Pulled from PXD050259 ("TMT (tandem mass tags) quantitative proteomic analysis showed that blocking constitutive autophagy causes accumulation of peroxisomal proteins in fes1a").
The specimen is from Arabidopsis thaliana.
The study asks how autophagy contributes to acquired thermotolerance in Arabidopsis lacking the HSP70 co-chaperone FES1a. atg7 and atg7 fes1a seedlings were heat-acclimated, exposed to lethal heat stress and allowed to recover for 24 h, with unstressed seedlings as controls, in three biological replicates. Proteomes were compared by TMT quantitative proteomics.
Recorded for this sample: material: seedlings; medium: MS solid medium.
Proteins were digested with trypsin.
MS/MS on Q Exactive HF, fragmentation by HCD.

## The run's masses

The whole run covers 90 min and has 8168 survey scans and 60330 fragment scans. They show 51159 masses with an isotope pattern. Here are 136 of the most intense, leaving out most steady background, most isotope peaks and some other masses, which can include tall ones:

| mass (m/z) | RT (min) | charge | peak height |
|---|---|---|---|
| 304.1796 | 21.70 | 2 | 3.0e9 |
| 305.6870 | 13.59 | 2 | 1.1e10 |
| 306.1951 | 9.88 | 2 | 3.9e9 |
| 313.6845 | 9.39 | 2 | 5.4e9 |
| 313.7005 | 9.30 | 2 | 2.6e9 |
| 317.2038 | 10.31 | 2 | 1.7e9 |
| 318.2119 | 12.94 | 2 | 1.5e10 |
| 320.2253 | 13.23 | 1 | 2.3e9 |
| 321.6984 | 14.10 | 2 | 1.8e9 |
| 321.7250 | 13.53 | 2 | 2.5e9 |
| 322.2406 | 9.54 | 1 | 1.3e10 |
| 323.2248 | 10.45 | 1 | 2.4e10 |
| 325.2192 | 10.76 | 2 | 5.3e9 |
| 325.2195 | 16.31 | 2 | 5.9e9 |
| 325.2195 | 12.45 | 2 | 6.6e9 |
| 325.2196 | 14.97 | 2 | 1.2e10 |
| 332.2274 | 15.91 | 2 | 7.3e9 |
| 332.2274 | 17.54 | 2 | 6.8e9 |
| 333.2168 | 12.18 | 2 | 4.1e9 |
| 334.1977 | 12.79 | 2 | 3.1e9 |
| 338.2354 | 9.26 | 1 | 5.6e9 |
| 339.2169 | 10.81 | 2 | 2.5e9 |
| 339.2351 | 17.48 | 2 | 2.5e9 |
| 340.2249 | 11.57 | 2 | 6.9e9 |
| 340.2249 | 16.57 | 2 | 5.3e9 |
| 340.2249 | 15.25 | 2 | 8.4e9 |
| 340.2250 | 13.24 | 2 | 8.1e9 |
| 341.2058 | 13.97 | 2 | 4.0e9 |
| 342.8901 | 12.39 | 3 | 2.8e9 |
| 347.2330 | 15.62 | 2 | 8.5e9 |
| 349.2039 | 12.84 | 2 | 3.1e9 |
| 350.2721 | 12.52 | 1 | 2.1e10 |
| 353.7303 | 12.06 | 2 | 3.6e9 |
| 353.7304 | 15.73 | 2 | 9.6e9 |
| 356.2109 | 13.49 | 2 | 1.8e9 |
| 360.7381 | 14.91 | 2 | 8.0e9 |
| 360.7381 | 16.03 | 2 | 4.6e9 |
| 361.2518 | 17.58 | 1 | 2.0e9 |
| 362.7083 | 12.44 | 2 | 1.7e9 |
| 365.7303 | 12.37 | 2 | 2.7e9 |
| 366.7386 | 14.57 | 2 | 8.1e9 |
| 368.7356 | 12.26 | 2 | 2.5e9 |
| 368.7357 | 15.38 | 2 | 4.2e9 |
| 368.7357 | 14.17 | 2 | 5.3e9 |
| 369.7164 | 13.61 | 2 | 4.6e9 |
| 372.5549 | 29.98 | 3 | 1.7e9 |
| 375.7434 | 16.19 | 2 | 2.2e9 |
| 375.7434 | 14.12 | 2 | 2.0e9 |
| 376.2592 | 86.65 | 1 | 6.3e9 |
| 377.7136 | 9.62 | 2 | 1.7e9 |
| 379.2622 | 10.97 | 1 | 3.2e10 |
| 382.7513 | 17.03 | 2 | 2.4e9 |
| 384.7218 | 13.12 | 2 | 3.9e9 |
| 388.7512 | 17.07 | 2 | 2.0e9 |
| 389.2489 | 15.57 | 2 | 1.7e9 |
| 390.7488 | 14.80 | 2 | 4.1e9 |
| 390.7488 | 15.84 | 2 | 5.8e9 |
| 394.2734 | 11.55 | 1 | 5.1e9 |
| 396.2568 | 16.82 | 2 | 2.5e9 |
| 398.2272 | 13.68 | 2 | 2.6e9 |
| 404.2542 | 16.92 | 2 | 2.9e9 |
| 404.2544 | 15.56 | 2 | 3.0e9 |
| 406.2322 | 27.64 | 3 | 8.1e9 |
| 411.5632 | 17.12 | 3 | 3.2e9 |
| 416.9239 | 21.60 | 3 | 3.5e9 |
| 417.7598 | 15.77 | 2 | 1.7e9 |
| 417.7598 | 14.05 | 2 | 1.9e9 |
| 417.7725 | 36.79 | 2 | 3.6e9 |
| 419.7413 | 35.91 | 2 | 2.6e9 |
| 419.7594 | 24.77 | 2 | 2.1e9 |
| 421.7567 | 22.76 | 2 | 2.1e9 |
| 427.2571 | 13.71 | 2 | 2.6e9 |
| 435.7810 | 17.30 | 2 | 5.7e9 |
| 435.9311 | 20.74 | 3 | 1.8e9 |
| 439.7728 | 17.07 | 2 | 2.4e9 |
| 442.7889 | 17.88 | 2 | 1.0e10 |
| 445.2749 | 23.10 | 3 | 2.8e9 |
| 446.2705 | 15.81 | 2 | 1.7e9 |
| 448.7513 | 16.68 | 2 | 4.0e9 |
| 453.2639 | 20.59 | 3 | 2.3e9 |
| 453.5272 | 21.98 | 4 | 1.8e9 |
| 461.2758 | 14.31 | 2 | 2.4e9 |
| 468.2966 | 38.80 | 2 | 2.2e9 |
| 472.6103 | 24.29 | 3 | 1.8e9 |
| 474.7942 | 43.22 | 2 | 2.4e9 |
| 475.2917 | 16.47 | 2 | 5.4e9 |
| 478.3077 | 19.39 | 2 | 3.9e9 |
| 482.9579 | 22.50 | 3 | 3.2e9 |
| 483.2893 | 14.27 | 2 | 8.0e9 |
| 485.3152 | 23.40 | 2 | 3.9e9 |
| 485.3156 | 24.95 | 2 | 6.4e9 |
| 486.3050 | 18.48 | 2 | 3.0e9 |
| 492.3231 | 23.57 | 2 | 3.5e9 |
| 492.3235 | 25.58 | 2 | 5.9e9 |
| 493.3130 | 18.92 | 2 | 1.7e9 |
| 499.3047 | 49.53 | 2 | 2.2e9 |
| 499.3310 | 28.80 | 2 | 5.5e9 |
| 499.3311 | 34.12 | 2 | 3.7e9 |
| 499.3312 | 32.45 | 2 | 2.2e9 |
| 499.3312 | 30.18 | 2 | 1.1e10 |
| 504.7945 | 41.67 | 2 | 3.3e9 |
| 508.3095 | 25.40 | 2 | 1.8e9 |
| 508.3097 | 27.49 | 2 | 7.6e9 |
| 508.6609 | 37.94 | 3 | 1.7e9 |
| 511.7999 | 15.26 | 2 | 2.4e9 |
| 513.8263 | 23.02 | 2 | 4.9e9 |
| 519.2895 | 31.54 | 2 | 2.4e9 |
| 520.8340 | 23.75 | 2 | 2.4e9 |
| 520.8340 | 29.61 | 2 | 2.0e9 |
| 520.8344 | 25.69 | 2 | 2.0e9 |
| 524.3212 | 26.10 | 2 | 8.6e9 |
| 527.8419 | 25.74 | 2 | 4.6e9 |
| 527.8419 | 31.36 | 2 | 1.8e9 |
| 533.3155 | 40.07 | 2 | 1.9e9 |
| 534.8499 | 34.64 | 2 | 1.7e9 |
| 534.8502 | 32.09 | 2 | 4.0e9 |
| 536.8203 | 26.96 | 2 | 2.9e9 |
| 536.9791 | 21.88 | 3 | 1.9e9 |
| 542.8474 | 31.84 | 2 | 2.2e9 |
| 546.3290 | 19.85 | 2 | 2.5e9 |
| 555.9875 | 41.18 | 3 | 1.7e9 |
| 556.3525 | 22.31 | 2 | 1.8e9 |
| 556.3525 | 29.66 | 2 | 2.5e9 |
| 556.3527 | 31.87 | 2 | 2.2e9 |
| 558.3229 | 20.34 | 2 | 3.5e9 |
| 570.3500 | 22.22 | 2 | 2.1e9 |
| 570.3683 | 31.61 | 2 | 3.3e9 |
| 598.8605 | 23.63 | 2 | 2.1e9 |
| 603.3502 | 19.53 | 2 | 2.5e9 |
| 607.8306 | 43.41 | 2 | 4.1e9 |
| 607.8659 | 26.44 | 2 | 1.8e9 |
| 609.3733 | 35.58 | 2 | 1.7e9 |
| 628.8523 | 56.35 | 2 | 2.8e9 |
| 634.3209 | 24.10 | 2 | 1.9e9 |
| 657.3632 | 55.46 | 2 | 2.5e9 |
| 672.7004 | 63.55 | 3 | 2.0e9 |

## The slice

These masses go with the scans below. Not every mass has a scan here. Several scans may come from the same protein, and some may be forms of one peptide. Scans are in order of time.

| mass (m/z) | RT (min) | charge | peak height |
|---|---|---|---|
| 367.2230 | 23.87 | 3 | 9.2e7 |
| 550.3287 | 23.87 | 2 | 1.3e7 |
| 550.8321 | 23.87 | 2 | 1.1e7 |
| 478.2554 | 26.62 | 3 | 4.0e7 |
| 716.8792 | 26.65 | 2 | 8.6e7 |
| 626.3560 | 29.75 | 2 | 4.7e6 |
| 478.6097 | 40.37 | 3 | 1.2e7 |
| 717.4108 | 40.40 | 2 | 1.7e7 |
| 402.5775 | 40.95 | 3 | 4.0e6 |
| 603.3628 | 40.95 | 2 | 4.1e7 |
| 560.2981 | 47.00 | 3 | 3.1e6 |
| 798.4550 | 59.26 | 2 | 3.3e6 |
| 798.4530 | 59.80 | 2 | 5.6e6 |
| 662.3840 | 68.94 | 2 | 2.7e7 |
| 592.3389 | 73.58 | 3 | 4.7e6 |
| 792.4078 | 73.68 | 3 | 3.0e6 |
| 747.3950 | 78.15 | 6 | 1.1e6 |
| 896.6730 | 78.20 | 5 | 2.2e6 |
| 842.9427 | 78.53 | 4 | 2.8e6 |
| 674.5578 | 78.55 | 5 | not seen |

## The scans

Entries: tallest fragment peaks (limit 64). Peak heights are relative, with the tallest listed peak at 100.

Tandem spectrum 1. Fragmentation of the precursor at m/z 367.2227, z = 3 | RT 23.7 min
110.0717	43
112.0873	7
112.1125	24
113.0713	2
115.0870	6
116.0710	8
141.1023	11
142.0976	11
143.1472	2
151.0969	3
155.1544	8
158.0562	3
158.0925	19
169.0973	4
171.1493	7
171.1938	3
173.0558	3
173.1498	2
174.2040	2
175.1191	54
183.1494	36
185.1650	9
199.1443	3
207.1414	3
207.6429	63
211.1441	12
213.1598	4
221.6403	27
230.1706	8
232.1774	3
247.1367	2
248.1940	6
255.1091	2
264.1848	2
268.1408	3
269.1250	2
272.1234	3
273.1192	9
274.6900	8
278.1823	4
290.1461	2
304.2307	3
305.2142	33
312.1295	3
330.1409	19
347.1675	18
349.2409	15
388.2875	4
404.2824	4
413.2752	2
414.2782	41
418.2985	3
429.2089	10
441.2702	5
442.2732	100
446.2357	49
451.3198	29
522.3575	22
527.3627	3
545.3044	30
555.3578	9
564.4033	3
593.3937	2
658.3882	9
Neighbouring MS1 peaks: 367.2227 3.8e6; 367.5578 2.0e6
Possible identities:
1. [TMTpro]-HLVVGDR 0.99
Fragment matches:
110.0717	43	imm H
112.0873	7	imm R-NH3
112.1125	24	n/a
113.0713	2	n/a
115.0870	6	n/a
116.0710	8	n/a
141.1023	11	n/a
142.0976	11	n/a
143.1472	2	n/a
151.0969	3	n/a
155.1544	8	n/a
158.0562	3	n/a
158.0925	19	y1-NH3+
169.0973	4	n/a
171.1493	7	internal-VV-CO
171.1938	3	n/a
173.0558	3	internal-GD
173.1498	2	n/a
174.2040	2	n/a
175.1191	54	y1+
183.1494	36	n/a
185.1650	9	internal-LV-CO
199.1443	3	internal-VV
207.1414	3	n/a
207.6429	63	n/a
211.1441	12	n/a
213.1598	4	internal-LV
221.6403	27	b1++
230.1706	8	n/a
232.1774	3	n/a
247.1367	2	n/a
248.1940	6	n/a
255.1091	2	n/a
264.1848	2	n/a
268.1408	3	n/a
269.1250	2	n/a
272.1234	3	internal-VGD
273.1192	9	y2-NH3+
274.6900	8	n/a
278.1823	4	b2++
290.1461	2	y2+
304.2307	3	n/a
305.2142	33	intact tag
312.1295	3	n/a
330.1409	19	y3-NH3+
347.1675	18	y3+
349.2409	15	n/a
388.2875	4	n/a
404.2824	4	n/a
413.2752	2	n/a
414.2782	41	a1+
418.2985	3	n/a
429.2089	10	y4-NH3+
441.2702	5	n/a
442.2732	100	b1+
446.2357	49	y4+
451.3198	29	n/a
522.3575	22	n/a
527.3627	3	a2+
545.3044	30	y5+
555.3578	9	b2+
564.4033	3	n/a
593.3937	2	n/a
658.3882	9	y6+

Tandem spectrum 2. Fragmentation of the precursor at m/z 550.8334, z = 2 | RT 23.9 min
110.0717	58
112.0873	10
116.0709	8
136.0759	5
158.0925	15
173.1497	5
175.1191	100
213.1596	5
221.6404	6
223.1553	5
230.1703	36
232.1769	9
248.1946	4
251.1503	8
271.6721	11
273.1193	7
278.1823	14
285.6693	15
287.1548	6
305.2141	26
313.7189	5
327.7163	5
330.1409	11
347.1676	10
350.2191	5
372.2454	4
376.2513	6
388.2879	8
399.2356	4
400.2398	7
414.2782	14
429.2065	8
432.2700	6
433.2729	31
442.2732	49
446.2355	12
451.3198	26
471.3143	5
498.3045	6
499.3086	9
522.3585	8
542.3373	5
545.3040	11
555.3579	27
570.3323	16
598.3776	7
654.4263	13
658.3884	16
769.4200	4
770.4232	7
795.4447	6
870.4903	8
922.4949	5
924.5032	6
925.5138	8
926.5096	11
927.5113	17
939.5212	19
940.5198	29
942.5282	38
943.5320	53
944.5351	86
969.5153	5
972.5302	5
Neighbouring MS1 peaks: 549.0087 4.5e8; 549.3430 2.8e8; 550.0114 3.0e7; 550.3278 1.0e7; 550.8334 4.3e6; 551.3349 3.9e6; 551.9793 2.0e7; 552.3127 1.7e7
Possible identities:
1. [TMTpro]-HLVVGDR as its M+1 isotope 0.98
Fragment matches:
110.0717	58	imm H
112.0873	10	imm R-NH3
116.0709	8	n/a
136.0759	5	n/a
158.0925	15	y1-NH3+
173.1497	5	n/a
175.1191	100	y1+
213.1596	5	n/a
221.6404	6	n/a
223.1553	5	n/a
230.1703	36	n/a
232.1769	9	n/a
248.1946	4	n/a
251.1503	8	n/a
271.6721	11	n/a
273.1193	7	y2-NH3+
278.1823	14	n/a
285.6693	15	n/a
287.1548	6	n/a
305.2141	26	intact tag
313.7189	5	n/a
327.7163	5	n/a
330.1409	11	y3-NH3+
347.1676	10	y3+
350.2191	5	n/a
372.2454	4	n/a
376.2513	6	n/a
388.2879	8	n/a
399.2356	4	n/a
400.2398	7	n/a
414.2782	14	a1+
429.2065	8	y4-NH3+
432.2700	6	n/a
433.2729	31	n/a
442.2732	49	b1+
446.2355	12	y4+
451.3198	26	n/a
471.3143	5	n/a
498.3045	6	n/a
499.3086	9	n/a
522.3585	8	n/a
542.3373	5	n/a
545.3040	11	y5+
555.3579	27	b2+
570.3323	16	n/a
598.3776	7	n/a
654.4263	13	b3+
658.3884	16	y6+
769.4200	4	n/a
770.4232	7	n/a
795.4447	6	n/a
870.4903	8	n/a
922.4949	5	n/a
924.5032	6	n/a
925.5138	8	n/a
926.5096	11	n/a
927.5113	17	n/a
939.5212	19	n/a
940.5198	29	n/a
942.5282	38	n/a
943.5320	53	n/a
944.5351	86	n/a
969.5153	5	n/a
972.5302	5	n/a

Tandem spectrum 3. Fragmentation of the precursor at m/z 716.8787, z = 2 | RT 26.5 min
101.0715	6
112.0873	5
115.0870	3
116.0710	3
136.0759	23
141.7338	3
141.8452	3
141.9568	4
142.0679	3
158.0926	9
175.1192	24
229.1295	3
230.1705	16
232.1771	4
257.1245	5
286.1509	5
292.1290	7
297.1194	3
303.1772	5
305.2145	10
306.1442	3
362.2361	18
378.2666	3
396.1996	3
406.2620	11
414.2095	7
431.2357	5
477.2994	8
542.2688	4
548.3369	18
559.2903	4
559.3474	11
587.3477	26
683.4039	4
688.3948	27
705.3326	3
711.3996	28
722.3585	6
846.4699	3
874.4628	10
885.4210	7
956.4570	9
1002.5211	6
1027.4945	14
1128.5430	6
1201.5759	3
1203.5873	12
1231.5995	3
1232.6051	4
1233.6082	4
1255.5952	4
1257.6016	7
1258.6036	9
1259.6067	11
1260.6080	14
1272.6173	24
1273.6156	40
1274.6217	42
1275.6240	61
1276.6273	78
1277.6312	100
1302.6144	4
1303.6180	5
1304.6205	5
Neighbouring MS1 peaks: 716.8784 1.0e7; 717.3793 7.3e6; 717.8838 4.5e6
Possible identities:
1. [TMTpro]-TAAYYQQGAR 0.99
Fragment matches:
101.0715	6	imm Q
112.0873	5	imm R-NH3
115.0870	3	n/a
116.0710	3	n/a
136.0759	23	imm Y
141.7338	3	n/a
141.8452	3	n/a
141.9568	4	n/a
142.0679	3	n/a
158.0926	9	y1-NH3+
175.1192	24	y1+
229.1295	3	y2-NH3+
230.1705	16	n/a
232.1771	4	n/a
257.1245	5	internal-QGA
286.1509	5	y3-NH3+
292.1290	7	n/a
297.1194	3	n/a
303.1772	5	y3+
305.2145	10	intact tag
306.1442	3	internal-AAY
362.2361	18	n/a
378.2666	3	a1+
396.1996	3	n/a
406.2620	11	b1+
414.2095	7	y4-NH3+
431.2357	5	y4+
477.2994	8	b2+
542.2688	4	y5-NH3+
548.3369	18	b3+
559.2903	4	y5+
559.3474	11	n/a
587.3477	26	n/a
683.4039	4	a4+
688.3948	27	n/a
705.3326	3	y6-NH3+
711.3996	28	b4+
722.3585	6	y6+
846.4699	3	a5+
874.4628	10	b5+
885.4210	7	y7+
956.4570	9	y8+
1002.5211	6	b6+
1027.4945	14	y9+
1128.5430	6	n/a
1201.5759	3	n/a
1203.5873	12	n/a
1231.5995	3	n/a
1232.6051	4	n/a
1233.6082	4	n/a
1255.5952	4	n/a
1257.6016	7	n/a
1258.6036	9	n/a
1259.6067	11	n/a
1260.6080	14	n/a
1272.6173	24	n/a
1273.6156	40	n/a
1274.6217	42	n/a
1275.6240	61	n/a
1276.6273	78	n/a
1277.6312	100	n/a
1302.6144	4	n/a
1303.6180	5	n/a
1304.6205	5	n/a

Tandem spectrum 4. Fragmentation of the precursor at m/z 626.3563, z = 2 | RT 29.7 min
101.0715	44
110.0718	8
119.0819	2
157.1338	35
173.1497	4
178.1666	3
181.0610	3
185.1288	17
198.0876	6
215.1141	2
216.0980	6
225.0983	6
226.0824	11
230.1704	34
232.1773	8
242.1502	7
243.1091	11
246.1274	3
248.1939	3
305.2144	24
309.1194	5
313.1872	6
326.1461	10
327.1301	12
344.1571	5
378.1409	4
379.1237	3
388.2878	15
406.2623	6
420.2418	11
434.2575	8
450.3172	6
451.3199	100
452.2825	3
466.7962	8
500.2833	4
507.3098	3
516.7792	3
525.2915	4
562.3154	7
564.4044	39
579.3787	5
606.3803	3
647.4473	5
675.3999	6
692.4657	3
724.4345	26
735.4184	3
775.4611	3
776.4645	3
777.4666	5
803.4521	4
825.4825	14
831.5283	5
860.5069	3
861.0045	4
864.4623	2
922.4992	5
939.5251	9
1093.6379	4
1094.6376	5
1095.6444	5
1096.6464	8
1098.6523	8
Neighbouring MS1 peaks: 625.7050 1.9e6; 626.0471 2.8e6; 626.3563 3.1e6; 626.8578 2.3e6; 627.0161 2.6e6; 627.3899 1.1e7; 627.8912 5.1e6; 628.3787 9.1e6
Possible identities:
1. ALQNTC[Carbamidomethyl]LK[TMTpro] 0.99
Fragment matches:
101.0715	44	imm Q
110.0718	8	n/a
119.0819	2	n/a
157.1338	35	a2+
173.1497	4	n/a
178.1666	3	n/a
181.0610	3	n/a
185.1288	17	b2+
198.0876	6	internal-NT-H2O
215.1141	2	internal-QN-CO
216.0980	6	internal-NT
225.0983	6	n/a
226.0824	11	n/a
230.1704	34	n/a
232.1773	8	n/a
242.1502	7	internal-LQ
243.1091	11	internal-QN
246.1274	3	n/a
248.1939	3	n/a
305.2144	24	intact tag
309.1194	5	n/a
313.1872	6	b3+
326.1461	10	internal-QNT-H2O
327.1301	12	n/a
344.1571	5	internal-QNT
378.1409	4	n/a
379.1237	3	n/a
388.2878	15	n/a
406.2623	6	n/a
420.2418	11	n/a
434.2575	8	n/a
450.3172	6	n/a
451.3199	100	y1+
452.2825	3	n/a
466.7962	8	n/a
500.2833	4	n/a
507.3098	3	n/a
516.7792	3	n/a
525.2915	4	y6-H2O++
562.3154	7	n/a
564.4044	39	y2+
579.3787	5	n/a
606.3803	3	n/a
647.4473	5	n/a
675.3999	6	n/a
692.4657	3	n/a
724.4345	26	y3+
735.4184	3	n/a
775.4611	3	n/a
776.4645	3	n/a
777.4666	5	n/a
803.4521	4	n/a
825.4825	14	y4+
831.5283	5	n/a
860.5069	3	n/a
861.0045	4	n/a
864.4623	2	n/a
922.4992	5	y5-NH3+
939.5251	9	y5+
1093.6379	4	n/a
1094.6376	5	n/a
1095.6444	5	n/a
1096.6464	8	n/a
1098.6523	8	n/a

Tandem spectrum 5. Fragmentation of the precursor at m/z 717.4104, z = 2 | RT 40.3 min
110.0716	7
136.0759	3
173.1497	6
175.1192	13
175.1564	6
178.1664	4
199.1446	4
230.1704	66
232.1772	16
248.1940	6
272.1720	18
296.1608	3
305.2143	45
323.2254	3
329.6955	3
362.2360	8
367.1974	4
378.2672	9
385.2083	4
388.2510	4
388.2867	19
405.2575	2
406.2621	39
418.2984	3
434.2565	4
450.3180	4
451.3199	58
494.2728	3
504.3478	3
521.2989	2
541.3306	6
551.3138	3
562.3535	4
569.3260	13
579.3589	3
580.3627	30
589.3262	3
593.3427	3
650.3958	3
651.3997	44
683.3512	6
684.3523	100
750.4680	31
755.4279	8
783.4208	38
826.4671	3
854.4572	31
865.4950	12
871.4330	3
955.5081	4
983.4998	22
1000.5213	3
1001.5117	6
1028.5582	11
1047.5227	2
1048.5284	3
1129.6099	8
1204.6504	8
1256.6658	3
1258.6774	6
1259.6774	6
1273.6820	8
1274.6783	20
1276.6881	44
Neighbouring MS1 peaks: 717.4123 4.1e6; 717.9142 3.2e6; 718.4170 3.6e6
Possible identities:
1. [TMTpro]-TYDVAEK[TMTpro] 0.99
Fragment matches:
110.0716	7	n/a
136.0759	3	imm Y
173.1497	6	n/a
175.1192	13	n/a
175.1564	6	n/a
178.1664	4	n/a
199.1446	4	n/a
230.1704	66	n/a
232.1772	16	n/a
248.1940	6	n/a
272.1720	18	n/a
296.1608	3	n/a
305.2143	45	intact tag
323.2254	3	n/a
329.6955	3	n/a
362.2360	8	n/a
367.1974	4	n/a
378.2672	9	a1+
385.2083	4	n/a
388.2510	4	n/a
388.2867	19	n/a
405.2575	2	n/a
406.2621	39	b1+
418.2984	3	n/a
434.2565	4	n/a
450.3180	4	n/a
451.3199	58	y1+
494.2728	3	n/a
504.3478	3	n/a
521.2989	2	n/a
541.3306	6	a2+
551.3138	3	b2-H2O+
562.3535	4	y2-H2O+
569.3260	13	b2+
579.3589	3	n/a
580.3627	30	y2+
589.3262	3	n/a
593.3427	3	n/a
650.3958	3	n/a
651.3997	44	y3+
683.3512	6	n/a
684.3523	100	b3+
750.4680	31	y4+
755.4279	8	a4+
783.4208	38	b4+
826.4671	3	a5+
854.4572	31	b5+
865.4950	12	y5+
871.4330	3	n/a
955.5081	4	a6+
983.4998	22	b6+
1000.5213	3	n/a
1001.5117	6	n/a
1028.5582	11	y6+
1047.5227	2	n/a
1048.5284	3	n/a
1129.6099	8	n/a
1204.6504	8	n/a
1256.6658	3	n/a
1258.6774	6	n/a
1259.6774	6	n/a
1273.6820	8	n/a
1274.6783	20	n/a
1276.6881	44	n/a

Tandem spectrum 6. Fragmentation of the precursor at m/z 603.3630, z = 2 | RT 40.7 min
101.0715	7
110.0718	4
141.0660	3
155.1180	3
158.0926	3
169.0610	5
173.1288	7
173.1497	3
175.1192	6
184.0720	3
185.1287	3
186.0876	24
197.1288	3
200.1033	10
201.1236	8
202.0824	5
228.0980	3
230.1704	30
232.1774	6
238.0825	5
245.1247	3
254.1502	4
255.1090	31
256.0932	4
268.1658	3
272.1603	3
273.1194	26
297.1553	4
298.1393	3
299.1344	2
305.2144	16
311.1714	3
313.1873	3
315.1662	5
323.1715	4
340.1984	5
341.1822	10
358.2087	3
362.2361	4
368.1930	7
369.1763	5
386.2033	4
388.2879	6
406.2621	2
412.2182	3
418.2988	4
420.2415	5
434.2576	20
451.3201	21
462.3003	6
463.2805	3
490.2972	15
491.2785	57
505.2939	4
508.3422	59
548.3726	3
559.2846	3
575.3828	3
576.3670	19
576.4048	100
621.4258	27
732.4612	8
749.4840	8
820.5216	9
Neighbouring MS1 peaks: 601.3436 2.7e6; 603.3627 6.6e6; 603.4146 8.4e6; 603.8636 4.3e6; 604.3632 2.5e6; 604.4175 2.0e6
Possible identities:
1. ANSLAQLGK[TMTpro] 0.99
Fragment matches:
101.0715	7	imm Q
110.0718	4	n/a
141.0660	3	n/a
155.1180	3	n/a
158.0926	3	a2+
169.0610	5	b2-NH3+
173.1288	7	n/a
173.1497	3	n/a
175.1192	6	n/a
184.0720	3	n/a
185.1287	3	n/a
186.0876	24	b2+
197.1288	3	n/a
200.1033	10	n/a
201.1236	8	n/a
202.0824	5	n/a
228.0980	3	n/a
230.1704	30	n/a
232.1774	6	n/a
238.0825	5	n/a
245.1247	3	a3+
254.1502	4	internal-SLA-H2O
255.1090	31	b3-H2O+
256.0932	4	b3-NH3+
268.1658	3	n/a
272.1603	3	internal-SLA
273.1194	26	b3+
297.1553	4	internal-NSL-H2O
298.1393	3	n/a
299.1344	2	n/a
305.2144	16	intact tag
311.1714	3	n/a
313.1873	3	internal-LAQ
315.1662	5	internal-NSL
323.1715	4	n/a
340.1984	5	n/a
341.1822	10	n/a
358.2087	3	a4+
362.2361	4	n/a
368.1930	7	b4-H2O+
369.1763	5	b4-NH3+
386.2033	4	b4+
388.2879	6	n/a
406.2621	2	n/a
412.2182	3	n/a
418.2988	4	n/a
420.2415	5	n/a
434.2576	20	n/a
451.3201	21	y1+
462.3003	6	n/a
463.2805	3	n/a
490.2972	15	n/a
491.2785	57	n/a
505.2939	4	n/a
508.3422	59	y2+
548.3726	3	n/a
559.2846	3	n/a
575.3828	3	n/a
576.3670	19	n/a
576.4048	100	n/a
621.4258	27	y3+
732.4612	8	y4-NH3+
749.4840	8	y4+
820.5216	9	y5+

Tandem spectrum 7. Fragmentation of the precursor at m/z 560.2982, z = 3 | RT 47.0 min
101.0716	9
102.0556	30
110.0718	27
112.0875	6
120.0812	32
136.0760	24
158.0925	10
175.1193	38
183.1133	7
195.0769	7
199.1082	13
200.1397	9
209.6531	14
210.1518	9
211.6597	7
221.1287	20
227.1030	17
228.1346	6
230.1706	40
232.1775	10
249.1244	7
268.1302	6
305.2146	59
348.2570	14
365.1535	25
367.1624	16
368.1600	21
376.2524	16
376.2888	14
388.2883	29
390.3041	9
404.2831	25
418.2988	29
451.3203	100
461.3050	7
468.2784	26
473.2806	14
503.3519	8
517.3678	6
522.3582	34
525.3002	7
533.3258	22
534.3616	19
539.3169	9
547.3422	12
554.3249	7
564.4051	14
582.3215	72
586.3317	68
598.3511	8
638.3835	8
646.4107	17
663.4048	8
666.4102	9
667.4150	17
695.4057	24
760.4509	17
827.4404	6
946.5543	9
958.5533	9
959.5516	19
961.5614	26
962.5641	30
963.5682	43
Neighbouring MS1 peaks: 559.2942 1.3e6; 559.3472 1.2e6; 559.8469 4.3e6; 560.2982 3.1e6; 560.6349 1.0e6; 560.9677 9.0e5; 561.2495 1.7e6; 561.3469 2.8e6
Possible identities:
1. [TMTpro]-YNLC[Carbamidomethyl]PEM[Oxidation]K[TMTpro] 0.98
Fragment matches:
101.0716	9	n/a
102.0556	30	imm E
110.0718	27	n/a
112.0875	6	n/a
120.0812	32	n/a
136.0760	24	imm Y
158.0925	10	n/a
175.1193	38	n/a
183.1133	7	n/a
195.0769	7	n/a
199.1082	13	n/a
200.1397	9	n/a
209.6531	14	n/a
210.1518	9	n/a
211.6597	7	n/a
221.1287	20	n/a
227.1030	17	n/a
228.1346	6	n/a
230.1706	40	n/a
232.1775	10	n/a
249.1244	7	n/a
268.1302	6	n/a
305.2146	59	intact tag
348.2570	14	n/a
365.1535	25	n/a
367.1624	16	n/a
368.1600	21	n/a
376.2524	16	n/a
376.2888	14	n/a
388.2883	29	n/a
390.3041	9	n/a
404.2831	25	n/a
418.2988	29	n/a
451.3203	100	y1+
461.3050	7	n/a
468.2784	26	b1+
473.2806	14	n/a
503.3519	8	n/a
517.3678	6	n/a
522.3582	34	n/a
525.3002	7	n/a
533.3258	22	n/a
534.3616	19	y2-CH4SO+
539.3169	9	n/a
547.3422	12	n/a
554.3249	7	a2+
564.4051	14	n/a
582.3215	72	b2+
586.3317	68	n/a
598.3511	8	y2+
638.3835	8	n/a
646.4107	17	n/a
663.4048	8	y3-CH4SO+
666.4102	9	n/a
667.4150	17	a3+
695.4057	24	b3+
760.4509	17	y4-CH4SO+
827.4404	6	n/a
946.5543	9	n/a
958.5533	9	n/a
959.5516	19	n/a
961.5614	26	n/a
962.5641	30	n/a
963.5682	43	n/a

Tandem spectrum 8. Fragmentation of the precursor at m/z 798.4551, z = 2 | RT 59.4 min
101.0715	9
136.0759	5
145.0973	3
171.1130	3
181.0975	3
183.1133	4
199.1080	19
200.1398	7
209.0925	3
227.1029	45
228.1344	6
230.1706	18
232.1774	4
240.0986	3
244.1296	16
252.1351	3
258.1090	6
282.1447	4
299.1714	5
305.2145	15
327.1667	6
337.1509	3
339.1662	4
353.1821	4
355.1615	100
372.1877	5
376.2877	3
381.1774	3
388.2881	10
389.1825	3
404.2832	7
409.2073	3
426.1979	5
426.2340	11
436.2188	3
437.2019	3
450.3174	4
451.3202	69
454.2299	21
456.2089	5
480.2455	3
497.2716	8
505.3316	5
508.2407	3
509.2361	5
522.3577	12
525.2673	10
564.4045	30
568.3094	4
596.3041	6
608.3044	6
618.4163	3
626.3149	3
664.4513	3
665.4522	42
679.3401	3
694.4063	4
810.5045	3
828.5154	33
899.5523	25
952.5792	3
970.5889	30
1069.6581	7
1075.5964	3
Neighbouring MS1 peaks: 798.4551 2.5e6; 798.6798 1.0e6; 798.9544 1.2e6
Possible identities:
1. ATPEQVAAYTLK[TMTpro] 0.99
Fragment matches:
101.0715	9	imm Q
136.0759	5	imm Y
145.0973	3	a2+
171.1130	3	n/a
181.0975	3	n/a
183.1133	4	n/a
199.1080	19	n/a
200.1398	7	n/a
209.0925	3	n/a
227.1029	45	n/a
228.1344	6	n/a
230.1706	18	n/a
232.1774	4	n/a
240.0986	3	n/a
244.1296	16	n/a
252.1351	3	b3-H2O+
258.1090	6	n/a
282.1447	4	n/a
299.1714	5	internal-QVA
305.2145	15	intact tag
327.1667	6	n/a
337.1509	3	internal-PEQ-H2O
339.1662	4	n/a
353.1821	4	n/a
355.1615	100	internal-PEQ
372.1877	5	n/a
376.2877	3	n/a
381.1774	3	b4-H2O+
388.2881	10	n/a
389.1825	3	n/a
404.2832	7	n/a
409.2073	3	n/a
426.1979	5	n/a
426.2340	11	n/a
436.2188	3	n/a
437.2019	3	n/a
450.3174	4	n/a
451.3202	69	y1+
454.2299	21	internal-PEQV
456.2089	5	internal-TPEQ
480.2455	3	n/a
497.2716	8	n/a
505.3316	5	n/a
508.2407	3	n/a
509.2361	5	b5-H2O+
522.3577	12	n/a
525.2673	10	internal-PEQVA
564.4045	30	y2+
568.3094	4	n/a
596.3041	6	internal-PEQVAA
608.3044	6	b6-H2O+
618.4163	3	n/a
626.3149	3	b6+
664.4513	3	n/a
665.4522	42	y3+
679.3401	3	b7-H2O+
694.4063	4	n/a
810.5045	3	y4-H2O+
828.5154	33	y4+
899.5523	25	y5+
952.5792	3	y6-H2O+
970.5889	30	y6+
1069.6581	7	y7+
1075.5964	3	n/a

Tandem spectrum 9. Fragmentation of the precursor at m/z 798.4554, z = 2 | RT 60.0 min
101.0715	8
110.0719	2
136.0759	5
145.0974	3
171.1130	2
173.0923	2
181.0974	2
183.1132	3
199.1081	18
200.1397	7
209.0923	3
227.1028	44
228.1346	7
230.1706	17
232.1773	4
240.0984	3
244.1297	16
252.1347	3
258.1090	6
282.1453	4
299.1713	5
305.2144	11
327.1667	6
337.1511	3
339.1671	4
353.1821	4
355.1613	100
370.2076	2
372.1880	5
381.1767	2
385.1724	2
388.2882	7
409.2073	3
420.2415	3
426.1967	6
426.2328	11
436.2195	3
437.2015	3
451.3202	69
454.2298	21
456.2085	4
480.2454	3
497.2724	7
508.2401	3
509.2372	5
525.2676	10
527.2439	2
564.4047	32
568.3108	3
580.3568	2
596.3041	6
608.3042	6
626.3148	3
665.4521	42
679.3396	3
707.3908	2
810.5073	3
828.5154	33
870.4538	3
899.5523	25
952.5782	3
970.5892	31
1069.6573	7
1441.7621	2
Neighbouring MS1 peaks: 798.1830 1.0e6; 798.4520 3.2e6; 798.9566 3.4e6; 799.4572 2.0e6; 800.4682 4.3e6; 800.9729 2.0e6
Same precursor as scan 8. The peaks in common include scan 8's b6+, y1+, y2+, y3+, y4+, y5+, y6+ and y7+.
Possible identities:
1. ATPEQVAAYTLK[TMTpro] 0.99
Fragment matches:
101.0715	8	imm Q
110.0719	2	n/a
136.0759	5	imm Y
145.0974	3	a2+
171.1130	2	internal-VA
173.0923	2	b2+
181.0974	2	internal-TP-H2O
183.1132	3	n/a
199.1081	18	internal-TP
200.1397	7	internal-QV-CO
209.0923	3	internal-PE-H2O
227.1028	44	internal-PE
228.1346	7	internal-QV
230.1706	17	n/a
232.1773	4	n/a
240.0984	3	internal-EQ-H2O
244.1297	16	n/a
252.1347	3	b3-H2O+
258.1090	6	internal-EQ
282.1453	4	n/a
299.1713	5	internal-QVA
305.2144	11	intact tag
327.1667	6	n/a
337.1511	3	internal-PEQ-H2O
339.1671	4	n/a
353.1821	4	n/a
355.1613	100	internal-PEQ
370.2076	2	internal-QVAA
372.1880	5	n/a
381.1767	2	b4-H2O+
385.1724	2	n/a
388.2882	7	n/a
409.2073	3	n/a
420.2415	3	n/a
426.1967	6	n/a
426.2328	11	n/a
436.2195	3	n/a
437.2015	3	n/a
451.3202	69	y1+
454.2298	21	internal-PEQV
456.2085	4	internal-TPEQ
480.2454	3	n/a
497.2724	7	n/a
508.2401	3	n/a
509.2372	5	b5-H2O+
525.2676	10	internal-PEQVA
527.2439	2	b5+
564.4047	32	y2+
568.3108	3	n/a
580.3568	2	n/a
596.3041	6	internal-PEQVAA
608.3042	6	b6-H2O+
626.3148	3	b6+
665.4521	42	y3+
679.3396	3	b7-H2O+
707.3908	2	n/a
810.5073	3	y4-H2O+
828.5154	33	y4+
870.4538	3	n/a
899.5523	25	y5+
952.5782	3	y6-H2O+
970.5892	31	y6+
1069.6573	7	y7+
1441.7621	2	n/a

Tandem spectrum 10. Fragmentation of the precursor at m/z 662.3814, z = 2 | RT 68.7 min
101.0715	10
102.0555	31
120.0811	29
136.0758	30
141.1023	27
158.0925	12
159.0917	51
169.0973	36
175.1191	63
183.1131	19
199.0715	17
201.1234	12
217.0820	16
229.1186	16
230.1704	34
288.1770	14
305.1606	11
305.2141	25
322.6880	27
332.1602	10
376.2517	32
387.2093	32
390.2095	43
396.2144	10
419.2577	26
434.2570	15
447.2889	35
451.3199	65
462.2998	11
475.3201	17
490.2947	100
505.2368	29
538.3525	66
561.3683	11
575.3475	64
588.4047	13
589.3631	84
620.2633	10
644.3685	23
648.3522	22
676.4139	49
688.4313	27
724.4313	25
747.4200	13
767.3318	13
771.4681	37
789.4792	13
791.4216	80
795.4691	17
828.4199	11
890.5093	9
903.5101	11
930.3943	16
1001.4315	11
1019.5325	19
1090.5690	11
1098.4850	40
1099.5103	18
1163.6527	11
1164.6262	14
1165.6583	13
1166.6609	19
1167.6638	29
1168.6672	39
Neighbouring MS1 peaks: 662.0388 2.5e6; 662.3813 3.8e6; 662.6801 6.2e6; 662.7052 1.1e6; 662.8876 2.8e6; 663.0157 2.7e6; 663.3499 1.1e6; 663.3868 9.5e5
Possible identities:
1. [TMTpro]-EVDVVGVFR 0.90
Fragment matches:
101.0715	10	n/a
102.0555	31	imm E
120.0811	29	imm F
136.0758	30	n/a
141.1023	27	n/a
158.0925	12	y1-NH3+
159.0917	51	n/a
169.0973	36	n/a
175.1191	63	y1+
183.1131	19	n/a
199.0715	17	n/a
201.1234	12	n/a
217.0820	16	n/a
229.1186	16	n/a
230.1704	34	n/a
288.1770	14	n/a
305.1606	11	y2-NH3+
305.2141	25	intact tag
322.6880	27	n/a
332.1602	10	n/a
376.2517	32	n/a
387.2093	32	n/a
390.2095	43	n/a
396.2144	10	n/a
419.2577	26	n/a
434.2570	15	b1+
447.2889	35	n/a
451.3199	65	n/a
462.2998	11	n/a
475.3201	17	n/a
490.2947	100	n/a
505.2368	29	n/a
538.3525	66	n/a
561.3683	11	n/a
575.3475	64	n/a
588.4047	13	n/a
589.3631	84	n/a
620.2633	10	n/a
644.3685	23	n/a
648.3522	22	b3+
676.4139	49	y6+
688.4313	27	n/a
724.4313	25	n/a
747.4200	13	b4+
767.3318	13	n/a
771.4681	37	n/a
789.4792	13	n/a
791.4216	80	n/a
795.4691	17	n/a
828.4199	11	n/a
890.5093	9	y8+
903.5101	11	b6+
930.3943	16	n/a
1001.4315	11	n/a
1019.5325	19	n/a
1090.5690	11	n/a
1098.4850	40	n/a
1099.5103	18	n/a
1163.6527	11	n/a
1164.6262	14	n/a
1165.6583	13	n/a
1166.6609	19	n/a
1167.6638	29	n/a
1168.6672	39	n/a
Probably co-isolated: [TMTpro]-AAQSEIDAVAWSK[TMTpro], 3+, precursor 662.04. Ions: b2+ 447.2889, y1+ 451.3199, y2+ 538.3525, b3+ 575.3475, y3+ 724.4313, b5+ 791.4216, y4+ 795.4691, b7+ 1019.5325, b8+ 1090.5690

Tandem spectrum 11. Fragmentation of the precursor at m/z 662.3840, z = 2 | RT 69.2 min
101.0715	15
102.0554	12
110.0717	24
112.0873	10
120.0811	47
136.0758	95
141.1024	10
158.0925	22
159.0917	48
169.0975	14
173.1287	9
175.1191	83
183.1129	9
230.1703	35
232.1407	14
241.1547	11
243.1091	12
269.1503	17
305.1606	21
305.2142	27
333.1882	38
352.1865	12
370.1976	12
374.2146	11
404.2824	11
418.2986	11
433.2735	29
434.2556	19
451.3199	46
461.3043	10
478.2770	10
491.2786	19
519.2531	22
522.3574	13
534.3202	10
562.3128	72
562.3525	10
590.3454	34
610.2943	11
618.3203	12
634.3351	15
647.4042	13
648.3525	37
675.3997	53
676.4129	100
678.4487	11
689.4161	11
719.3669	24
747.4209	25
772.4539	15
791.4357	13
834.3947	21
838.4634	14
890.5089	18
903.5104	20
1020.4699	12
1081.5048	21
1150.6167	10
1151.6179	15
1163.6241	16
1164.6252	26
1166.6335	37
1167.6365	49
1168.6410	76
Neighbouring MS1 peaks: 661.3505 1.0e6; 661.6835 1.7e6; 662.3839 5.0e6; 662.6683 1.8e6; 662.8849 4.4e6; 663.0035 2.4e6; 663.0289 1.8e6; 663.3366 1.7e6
The same precursor as scan 10. Shared peaks include that scan's b1+, b3+, b4+, b6+, y1+, y6+ and y8+.
Possible identities:
1. [TMTpro]-EVDVVGVFR 0.99
Fragment matches:
101.0715	15	n/a
102.0554	12	imm E
110.0717	24	n/a
112.0873	10	imm R-NH3
120.0811	47	imm F
136.0758	95	n/a
141.1024	10	n/a
158.0925	22	y1-NH3+
159.0917	48	n/a
169.0975	14	n/a
173.1287	9	n/a
175.1191	83	y1+
183.1129	9	n/a
230.1703	35	n/a
232.1407	14	n/a
241.1547	11	n/a
243.1091	12	n/a
269.1503	17	n/a
305.1606	21	y2-NH3+
305.2142	27	intact tag
333.1882	38	n/a
352.1865	12	n/a
370.1976	12	n/a
374.2146	11	n/a
404.2824	11	n/a
418.2986	11	n/a
433.2735	29	n/a
434.2556	19	b1+
451.3199	46	n/a
461.3043	10	n/a
478.2770	10	y4+
491.2786	19	n/a
519.2531	22	n/a
522.3574	13	n/a
534.3202	10	n/a
562.3128	72	n/a
562.3525	10	n/a
590.3454	34	n/a
610.2943	11	n/a
618.3203	12	n/a
634.3351	15	n/a
647.4042	13	n/a
648.3525	37	b3+
675.3997	53	n/a
676.4129	100	y6+
678.4487	11	n/a
689.4161	11	n/a
719.3669	24	n/a
747.4209	25	b4+
772.4539	15	n/a
791.4357	13	y7+
834.3947	21	n/a
838.4634	14	n/a
890.5089	18	y8+
903.5104	20	b6+
1020.4699	12	n/a
1081.5048	21	n/a
1150.6167	10	n/a
1151.6179	15	n/a
1163.6241	16	n/a
1164.6252	26	n/a
1166.6335	37	n/a
1167.6365	49	n/a
1168.6410	76	n/a
Probably co-isolated: [TMTpro]-QELYQWDTVADSAR, 3+, precursor 662.67. Ions: y3+ 333.1882, y5+ 519.2531, b2+ 562.3128, y6+ 618.3203, b3+ 675.3997, y7+ 719.3669, y8+ 834.3947, b4+ 838.4634, y9+ 1020.4699

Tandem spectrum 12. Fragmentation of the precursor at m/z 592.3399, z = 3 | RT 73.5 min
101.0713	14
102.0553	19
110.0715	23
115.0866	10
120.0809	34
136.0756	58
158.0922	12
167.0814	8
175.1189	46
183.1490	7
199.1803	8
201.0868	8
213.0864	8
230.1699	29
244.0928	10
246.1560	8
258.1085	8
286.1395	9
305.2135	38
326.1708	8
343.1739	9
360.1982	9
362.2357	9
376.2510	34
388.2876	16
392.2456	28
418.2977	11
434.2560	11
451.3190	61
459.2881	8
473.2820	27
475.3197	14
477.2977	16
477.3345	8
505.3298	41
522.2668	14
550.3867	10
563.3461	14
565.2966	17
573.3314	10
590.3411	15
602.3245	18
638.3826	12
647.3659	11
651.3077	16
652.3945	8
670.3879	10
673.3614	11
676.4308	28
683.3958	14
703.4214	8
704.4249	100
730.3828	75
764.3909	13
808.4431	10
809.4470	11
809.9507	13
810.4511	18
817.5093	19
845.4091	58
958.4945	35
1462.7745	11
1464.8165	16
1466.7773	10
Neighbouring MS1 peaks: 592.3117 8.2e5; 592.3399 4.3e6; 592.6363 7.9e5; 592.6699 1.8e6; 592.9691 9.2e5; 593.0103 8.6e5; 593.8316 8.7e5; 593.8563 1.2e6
Possible identities:
1. [TMTpro]-ATNILLDGAELNAR 0.99
Fragment matches:
101.0713	14	n/a
102.0553	19	imm E
110.0715	23	n/a
115.0866	10	n/a
120.0809	34	n/a
136.0756	58	n/a
158.0922	12	y1-NH3+
167.0814	8	n/a
175.1189	46	y1+
183.1490	7	n/a
199.1803	8	n/a
201.0868	8	internal-AE
213.0864	8	n/a
230.1699	29	n/a
244.0928	10	internal-DGA
246.1560	8	y2+
258.1085	8	internal-GAE
286.1395	9	internal-LDG
305.2135	38	intact tag
326.1708	8	n/a
343.1739	9	y3-NH3+
360.1982	9	y3+
362.2357	9	n/a
376.2510	34	b1+
388.2876	16	n/a
392.2456	28	n/a
418.2977	11	n/a
434.2560	11	n/a
451.3190	61	n/a
459.2881	8	b2-H2O+
473.2820	27	y4+
475.3197	14	n/a
477.2977	16	b2+
477.3345	8	n/a
505.3298	41	n/a
522.2668	14	n/a
550.3867	10	n/a
563.3461	14	a3+
565.2966	17	n/a
573.3314	10	b3-H2O+
590.3411	15	n/a
602.3245	18	y5+
638.3826	12	n/a
647.3659	11	n/a
651.3077	16	n/a
652.3945	8	n/a
670.3879	10	n/a
673.3614	11	y6+
676.4308	28	a4+
683.3958	14	n/a
703.4214	8	n/a
704.4249	100	b4+
730.3828	75	y7+
764.3909	13	n/a
808.4431	10	n/a
809.4470	11	n/a
809.9507	13	n/a
810.4511	18	n/a
817.5093	19	b5+
845.4091	58	y8+
958.4945	35	y9+
1462.7745	11	n/a
1464.8165	16	n/a
1466.7773	10	n/a

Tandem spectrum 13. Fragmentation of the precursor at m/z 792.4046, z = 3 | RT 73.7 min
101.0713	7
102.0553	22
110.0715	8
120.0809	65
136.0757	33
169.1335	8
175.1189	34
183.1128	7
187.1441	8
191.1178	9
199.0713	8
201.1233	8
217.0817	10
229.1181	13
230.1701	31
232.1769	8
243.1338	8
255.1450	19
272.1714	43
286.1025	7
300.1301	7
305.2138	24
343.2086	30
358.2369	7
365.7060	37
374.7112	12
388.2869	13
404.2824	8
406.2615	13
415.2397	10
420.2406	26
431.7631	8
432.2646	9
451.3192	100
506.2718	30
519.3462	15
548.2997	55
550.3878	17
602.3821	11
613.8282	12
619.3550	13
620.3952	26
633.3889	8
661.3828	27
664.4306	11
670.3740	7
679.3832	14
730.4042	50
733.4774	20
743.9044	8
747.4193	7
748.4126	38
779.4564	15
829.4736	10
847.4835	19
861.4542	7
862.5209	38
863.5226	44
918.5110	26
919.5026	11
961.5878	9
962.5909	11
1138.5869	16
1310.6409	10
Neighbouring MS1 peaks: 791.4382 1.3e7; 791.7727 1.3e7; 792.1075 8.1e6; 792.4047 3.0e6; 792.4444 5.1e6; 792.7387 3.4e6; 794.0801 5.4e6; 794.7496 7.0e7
Possible identities:
1. [TMTpro]-DQISVAFGDGYGNQIYAPR 0.99
Fragment matches:
101.0713	7	imm Q
102.0553	22	n/a
110.0715	8	n/a
120.0809	65	imm F
136.0757	33	imm Y
169.1335	8	n/a
175.1189	34	y1+
183.1128	7	internal-IS-H2O
187.1441	8	n/a
191.1178	9	n/a
199.0713	8	n/a
201.1233	8	internal-IS
217.0817	10	n/a
229.1181	13	n/a
230.1701	31	n/a
232.1769	8	n/a
243.1338	8	n/a
255.1450	19	y2-NH3+
272.1714	43	y2+
286.1025	7	n/a
300.1301	7	internal-GNQ
305.2138	24	intact tag
343.2086	30	y3+
358.2369	7	n/a
365.7060	37	n/a
374.7112	12	n/a
388.2869	13	n/a
404.2824	8	n/a
406.2615	13	n/a
415.2397	10	n/a
420.2406	26	b1+
431.7631	8	n/a
432.2646	9	n/a
451.3192	100	n/a
506.2718	30	y4+
519.3462	15	n/a
548.2997	55	b2+
550.3878	17	n/a
602.3821	11	n/a
613.8282	12	n/a
619.3550	13	y5+
620.3952	26	n/a
633.3889	8	a3+
661.3828	27	b3+
664.4306	11	n/a
670.3740	7	n/a
679.3832	14	n/a
730.4042	50	b4-H2O+
733.4774	20	n/a
743.9044	8	n/a
747.4193	7	y6+
748.4126	38	b4+
779.4564	15	n/a
829.4736	10	b5-H2O+
847.4835	19	b5+
861.4542	7	y7+
862.5209	38	n/a
863.5226	44	n/a
918.5110	26	n/a
919.5026	11	n/a
961.5878	9	n/a
962.5909	11	n/a
1138.5869	16	n/a
1310.6409	10	n/a

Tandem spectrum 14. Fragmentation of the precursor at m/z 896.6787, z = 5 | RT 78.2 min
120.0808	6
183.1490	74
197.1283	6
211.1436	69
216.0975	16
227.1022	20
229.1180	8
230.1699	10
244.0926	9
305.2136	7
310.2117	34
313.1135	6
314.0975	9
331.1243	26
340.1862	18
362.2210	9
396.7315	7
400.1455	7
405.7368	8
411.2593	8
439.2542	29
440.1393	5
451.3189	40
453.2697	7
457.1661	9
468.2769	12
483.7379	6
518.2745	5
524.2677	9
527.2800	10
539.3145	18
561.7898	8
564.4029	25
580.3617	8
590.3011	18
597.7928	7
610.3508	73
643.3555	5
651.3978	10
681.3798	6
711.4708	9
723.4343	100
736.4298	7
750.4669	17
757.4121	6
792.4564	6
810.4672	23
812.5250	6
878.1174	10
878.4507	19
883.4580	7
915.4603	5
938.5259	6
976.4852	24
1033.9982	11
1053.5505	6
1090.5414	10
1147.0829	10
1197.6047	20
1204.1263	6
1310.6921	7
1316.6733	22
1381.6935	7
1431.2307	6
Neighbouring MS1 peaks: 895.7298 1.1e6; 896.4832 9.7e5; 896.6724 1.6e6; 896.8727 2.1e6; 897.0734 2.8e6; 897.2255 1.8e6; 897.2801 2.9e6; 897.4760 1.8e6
Relative to scan 5, the neutral mass is about 3045.55 Da heavier. The peaks in common include that scan's y1+, y2+, y3+ and y4+.
Possible identities:
1. [TMTpro]-YAAISQDSGLVPIVEPEILLDGEHDIDRTYDVAEK[TMTpro] 0.99
Fragment matches:
120.0808	6	n/a
183.1490	74	internal-PI-CO
197.1283	6	internal-VP
211.1436	69	internal-PI
216.0975	16	internal-SQ
227.1022	20	internal-EP
229.1180	8	internal-VE
230.1699	10	n/a
244.0926	9	internal-QD
305.2136	7	intact tag
310.2117	34	internal-LVP
313.1135	6	internal-SQD-H2O
314.0975	9	n/a
331.1243	26	internal-SQD
340.1862	18	internal-PEI
362.2210	9	n/a
396.7315	7	n/a
400.1455	7	n/a
405.7368	8	n/a
411.2593	8	n/a
439.2542	29	internal-PIVE
440.1393	5	n/a
451.3189	40	y1+
453.2697	7	internal-PEIL
457.1661	9	n/a
468.2769	12	b1+
483.7379	6	n/a
518.2745	5	n/a
524.2677	9	n/a
527.2800	10	n/a
539.3145	18	b2+
561.7898	8	n/a
564.4029	25	n/a
580.3617	8	y2+
590.3011	18	n/a
597.7928	7	n/a
610.3508	73	b3+
643.3555	5	y8++
651.3978	10	y3+
681.3798	6	internal-PEILLD
711.4708	9	n/a
723.4343	100	b4+
736.4298	7	n/a
750.4669	17	y4+
757.4121	6	y10++
792.4564	6	b5-H2O+
810.4672	23	b5+
812.5250	6	n/a
878.1174	10	y20+++
878.4507	19	y20+++ 13C
883.4580	7	y12++
915.4603	5	n/a
938.5259	6	b6+
976.4852	24	y14++
1033.9982	11	y15++
1053.5505	6	b7+
1090.5414	10	y16++
1147.0829	10	y17++
1197.6047	20	b9+
1204.1263	6	n/a
1310.6921	7	b10+
1316.6733	22	y20++
1381.6935	7	n/a
1431.2307	6	n/a

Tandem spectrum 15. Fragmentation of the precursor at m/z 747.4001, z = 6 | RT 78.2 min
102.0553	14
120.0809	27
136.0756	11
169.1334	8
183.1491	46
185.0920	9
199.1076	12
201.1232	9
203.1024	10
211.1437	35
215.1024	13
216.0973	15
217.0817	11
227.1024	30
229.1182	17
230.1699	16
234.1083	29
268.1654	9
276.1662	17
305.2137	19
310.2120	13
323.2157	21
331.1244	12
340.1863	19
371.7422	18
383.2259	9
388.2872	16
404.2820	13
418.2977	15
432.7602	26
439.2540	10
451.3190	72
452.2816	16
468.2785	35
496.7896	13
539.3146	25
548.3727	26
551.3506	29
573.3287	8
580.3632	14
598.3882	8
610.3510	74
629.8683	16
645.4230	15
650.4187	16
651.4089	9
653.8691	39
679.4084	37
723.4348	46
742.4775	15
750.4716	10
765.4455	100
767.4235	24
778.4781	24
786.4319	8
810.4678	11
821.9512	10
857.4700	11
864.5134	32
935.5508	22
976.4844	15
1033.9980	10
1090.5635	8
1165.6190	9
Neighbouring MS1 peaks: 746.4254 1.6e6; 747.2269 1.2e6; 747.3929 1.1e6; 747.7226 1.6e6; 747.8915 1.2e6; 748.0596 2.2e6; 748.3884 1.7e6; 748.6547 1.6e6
The same neutral mass as scan 14, at another charge and at about the same time. The peaks in common include that scan's b3+, b4+, b5+, y1+, y2+, y4+, y14++ and y15++.
Possible identities:
1. [TMTpro]-YAAISQDSGLVPIVEPEILLDGEHDIDRTYDVAEK[TMTpro] 0.90
Fragment matches:
102.0553	14	imm E
120.0809	27	n/a
136.0756	11	imm Y
169.1334	8	n/a
183.1491	46	n/a
185.0920	9	n/a
199.1076	12	n/a
201.1232	9	n/a
203.1024	10	n/a
211.1437	35	n/a
215.1024	13	n/a
216.0973	15	n/a
217.0817	11	n/a
227.1024	30	n/a
229.1182	17	n/a
230.1699	16	n/a
234.1083	29	n/a
268.1654	9	n/a
276.1662	17	n/a
305.2137	19	intact tag
310.2120	13	internal-LVP
323.2157	21	n/a
331.1244	12	internal-SQD
340.1863	19	internal-PEI
371.7422	18	n/a
383.2259	9	n/a
388.2872	16	n/a
404.2820	13	n/a
418.2977	15	n/a
432.7602	26	n/a
439.2540	10	internal-PIVE
451.3190	72	y1+
452.2816	16	n/a
468.2785	35	b1+
496.7896	13	n/a
539.3146	25	b2+
548.3727	26	n/a
551.3506	29	n/a
573.3287	8	n/a
580.3632	14	y2+
598.3882	8	n/a
610.3510	74	b3+
629.8683	16	n/a
645.4230	15	n/a
650.4187	16	n/a
651.4089	9	n/a
653.8691	39	n/a
679.4084	37	n/a
723.4348	46	b4+
742.4775	15	n/a
750.4716	10	y4+
765.4455	100	n/a
767.4235	24	n/a
778.4781	24	n/a
786.4319	8	n/a
810.4678	11	b5+
821.9512	10	n/a
857.4700	11	n/a
864.5134	32	n/a
935.5508	22	n/a
976.4844	15	y14++
1033.9980	10	y15++
1090.5635	8	n/a
1165.6190	9	n/a

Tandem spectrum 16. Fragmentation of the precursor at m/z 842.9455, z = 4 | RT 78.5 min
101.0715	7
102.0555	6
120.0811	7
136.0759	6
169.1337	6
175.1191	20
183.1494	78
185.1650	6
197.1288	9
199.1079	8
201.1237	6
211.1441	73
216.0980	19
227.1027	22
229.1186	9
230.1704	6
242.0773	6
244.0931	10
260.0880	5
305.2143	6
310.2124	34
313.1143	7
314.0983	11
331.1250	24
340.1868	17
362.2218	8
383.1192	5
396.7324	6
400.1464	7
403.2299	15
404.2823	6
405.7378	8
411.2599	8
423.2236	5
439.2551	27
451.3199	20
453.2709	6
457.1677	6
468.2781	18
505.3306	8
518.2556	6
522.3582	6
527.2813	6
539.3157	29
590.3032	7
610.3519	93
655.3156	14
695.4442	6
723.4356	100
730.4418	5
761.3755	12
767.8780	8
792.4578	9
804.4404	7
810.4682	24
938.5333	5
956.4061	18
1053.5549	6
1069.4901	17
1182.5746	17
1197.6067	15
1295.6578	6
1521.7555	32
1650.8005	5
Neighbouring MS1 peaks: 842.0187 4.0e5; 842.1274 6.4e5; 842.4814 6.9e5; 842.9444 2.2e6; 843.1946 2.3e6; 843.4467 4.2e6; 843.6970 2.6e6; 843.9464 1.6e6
Compared with scan 15, the neutral mass is about 1110.60 Da lighter. Recurring here: scan 15's b1+, b2+, b3+, b4+ and b5+.
Possible identities:
1. [TMTpro]-YAAISQDSGLVPIVEPEILLDGEHDIDR 0.99
Fragment matches:
101.0715	7	imm Q
102.0555	6	imm E
120.0811	7	n/a
136.0759	6	imm Y
169.1337	6	internal-VP-CO
175.1191	20	y1+
183.1494	78	internal-PI-CO
185.1650	6	n/a
197.1288	9	internal-VP
199.1079	8	internal-EP-CO
201.1237	6	internal-IS
211.1441	73	internal-PI
216.0980	19	internal-SQ
227.1027	22	internal-EP
229.1186	9	internal-VE
230.1704	6	n/a
242.0773	6	internal-DSG-H2O
244.0931	10	internal-QD
260.0880	5	internal-DSG
305.2143	6	intact tag
310.2124	34	internal-LVP
313.1143	7	internal-SQD-H2O
314.0983	11	n/a
331.1250	24	internal-SQD
340.1868	17	internal-PEI
362.2218	8	n/a
383.1192	5	n/a
396.7324	6	n/a
400.1464	7	n/a
403.2299	15	y3+
404.2823	6	n/a
405.7378	8	n/a
411.2599	8	n/a
423.2236	5	n/a
439.2551	27	internal-PIVE
451.3199	20	n/a
453.2709	6	internal-PEIL
457.1677	6	n/a
468.2781	18	b1+
505.3306	8	n/a
518.2556	6	y4+
522.3582	6	n/a
527.2813	6	n/a
539.3157	29	b2+
590.3032	7	n/a
610.3519	93	b3+
655.3156	14	y5+
695.4442	6	a4+
723.4356	100	b4+
730.4418	5	n/a
761.3755	12	y13++
767.8780	8	n/a
792.4578	9	b5-H2O+
804.4404	7	n/a
810.4682	24	b5+
938.5333	5	b6+
956.4061	18	y8+
1053.5549	6	b7+
1069.4901	17	y9+
1182.5746	17	y10+
1197.6067	15	b9+
1295.6578	6	y11+
1521.7555	32	y13+
1650.8005	5	y14+

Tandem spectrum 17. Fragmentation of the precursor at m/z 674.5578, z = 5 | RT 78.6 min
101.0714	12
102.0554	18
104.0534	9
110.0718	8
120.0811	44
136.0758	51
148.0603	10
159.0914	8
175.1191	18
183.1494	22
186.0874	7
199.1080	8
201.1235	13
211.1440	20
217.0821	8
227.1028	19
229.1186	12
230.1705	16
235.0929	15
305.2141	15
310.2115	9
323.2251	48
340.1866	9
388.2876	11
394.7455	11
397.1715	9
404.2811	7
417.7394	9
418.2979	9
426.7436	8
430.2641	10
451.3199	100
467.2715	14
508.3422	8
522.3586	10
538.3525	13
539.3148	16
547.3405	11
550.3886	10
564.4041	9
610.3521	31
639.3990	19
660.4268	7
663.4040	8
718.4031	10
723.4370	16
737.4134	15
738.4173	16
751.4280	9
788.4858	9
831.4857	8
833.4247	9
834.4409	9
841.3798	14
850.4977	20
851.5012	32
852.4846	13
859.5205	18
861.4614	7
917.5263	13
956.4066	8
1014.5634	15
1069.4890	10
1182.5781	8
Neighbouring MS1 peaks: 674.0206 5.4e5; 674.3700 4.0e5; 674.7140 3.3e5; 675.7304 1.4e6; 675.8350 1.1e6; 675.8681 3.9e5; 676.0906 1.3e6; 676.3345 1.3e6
Same neutral mass as scan 16, in a different charge state and at about the same time. Shared peaks include that scan's b2+, b3+, b4+, y1+, y8+, y9+ and y10+.
Possible identities:
1. [TMTpro]-YAAISQDSGLVPIVEPEILLDGEHDIDR 0.90
Fragment matches:
101.0714	12	imm Q
102.0554	18	imm E
104.0534	9	n/a
110.0718	8	imm H
120.0811	44	n/a
136.0758	51	imm Y
148.0603	10	n/a
159.0914	8	n/a
175.1191	18	y1+
183.1494	22	n/a
186.0874	7	n/a
199.1080	8	n/a
201.1235	13	n/a
211.1440	20	n/a
217.0821	8	n/a
227.1028	19	n/a
229.1186	12	n/a
230.1705	16	n/a
235.0929	15	n/a
305.2141	15	intact tag
310.2115	9	n/a
323.2251	48	n/a
340.1866	9	n/a
388.2876	11	n/a
394.7455	11	n/a
397.1715	9	n/a
404.2811	7	n/a
417.7394	9	n/a
418.2979	9	n/a
426.7436	8	n/a
430.2641	10	n/a
451.3199	100	n/a
467.2715	14	n/a
508.3422	8	n/a
522.3586	10	n/a
538.3525	13	n/a
539.3148	16	b2+
547.3405	11	n/a
550.3886	10	n/a
564.4041	9	n/a
610.3521	31	b3+
639.3990	19	n/a
660.4268	7	n/a
663.4040	8	n/a
718.4031	10	n/a
723.4370	16	b4+
737.4134	15	n/a
738.4173	16	n/a
751.4280	9	n/a
788.4858	9	n/a
831.4857	8	n/a
833.4247	9	n/a
834.4409	9	n/a
841.3798	14	y7+
850.4977	20	n/a
851.5012	32	n/a
852.4846	13	n/a
859.5205	18	n/a
861.4614	7	n/a
917.5263	13	n/a
956.4066	8	y8+
1014.5634	15	n/a
1069.4890	10	y9+
1182.5781	8	y10+

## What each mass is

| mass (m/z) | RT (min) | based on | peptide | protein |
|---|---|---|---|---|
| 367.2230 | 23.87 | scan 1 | [TMTpro]-HLVVGDR | SDH |
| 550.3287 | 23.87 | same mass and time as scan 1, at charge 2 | [TMTpro]-HLVVGDR | SDH |
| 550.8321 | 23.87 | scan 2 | [TMTpro]-HLVVGDR as its M+1 isotope | SDH |
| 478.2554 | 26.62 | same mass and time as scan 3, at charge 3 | [TMTpro]-TAAYYQQGAR | FBA2 (or a close relative) |
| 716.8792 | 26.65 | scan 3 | [TMTpro]-TAAYYQQGAR | FBA2 (or a close relative) |
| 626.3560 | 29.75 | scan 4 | ALQNTC[Carbamidomethyl]LK[TMTpro] | FBA2 (or a close relative) |
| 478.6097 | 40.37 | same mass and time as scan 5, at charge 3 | [TMTpro]-TYDVAEK[TMTpro] | FBA2 (or a close relative) |
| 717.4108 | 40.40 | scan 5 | [TMTpro]-TYDVAEK[TMTpro] | FBA2 (or a close relative) |
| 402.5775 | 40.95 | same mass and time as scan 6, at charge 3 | ANSLAQLGK[TMTpro] | FBA2 (or a close relative) |
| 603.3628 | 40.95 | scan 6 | ANSLAQLGK[TMTpro] | FBA2 (or a close relative) |
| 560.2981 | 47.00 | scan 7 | [TMTpro]-YNLC[Carbamidomethyl]PEM[Oxidation]K[TMTpro] | SDH |
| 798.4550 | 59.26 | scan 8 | ATPEQVAAYTLK[TMTpro] | FBA2 |
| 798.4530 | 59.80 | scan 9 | ATPEQVAAYTLK[TMTpro] | FBA2 |
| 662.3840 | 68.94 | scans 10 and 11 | [TMTpro]-EVDVVGVFR | SDH |
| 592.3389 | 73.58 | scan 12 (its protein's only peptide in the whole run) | [TMTpro]-ATNILLDGAELNAR | GHR1 (rests on one peptide) |
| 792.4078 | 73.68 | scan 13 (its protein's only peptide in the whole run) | [TMTpro]-DQISVAFGDGYGNQIYAPR | ATS3B (rests on one peptide) |
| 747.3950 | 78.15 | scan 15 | [TMTpro]-YAAISQDSGLVPIVEPEILLDGEHDIDRTYDVAEK[TMTpro] | FBA2 |
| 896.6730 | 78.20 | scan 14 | [TMTpro]-YAAISQDSGLVPIVEPEILLDGEHDIDRTYDVAEK[TMTpro] | FBA2 |
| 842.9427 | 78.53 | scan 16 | [TMTpro]-YAAISQDSGLVPIVEPEILLDGEHDIDR | FBA2 |
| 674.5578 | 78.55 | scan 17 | [TMTpro]-YAAISQDSGLVPIVEPEILLDGEHDIDR | FBA2 |

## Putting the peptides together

- Scans 1, 2, 7, 10 and 11: 3 peptides of Sorbitol dehydrogenase (SDH, Q9FJ95). These scans cover residues 94-100, 120-127 and 302-310 of its 364 residues.
- Scans 3, 4, 5, 6, 8, 9, 14, 15, 16 and 17: 7 peptides of Fructose-bisphosphate aldolase 2, chloroplastic (FBA2, Q944G9). These scans cover residues 173-182, 211-245, 281-292, 340-347 and 369-377 of its 398 residues. 4 of the peptides could also come from a close relative.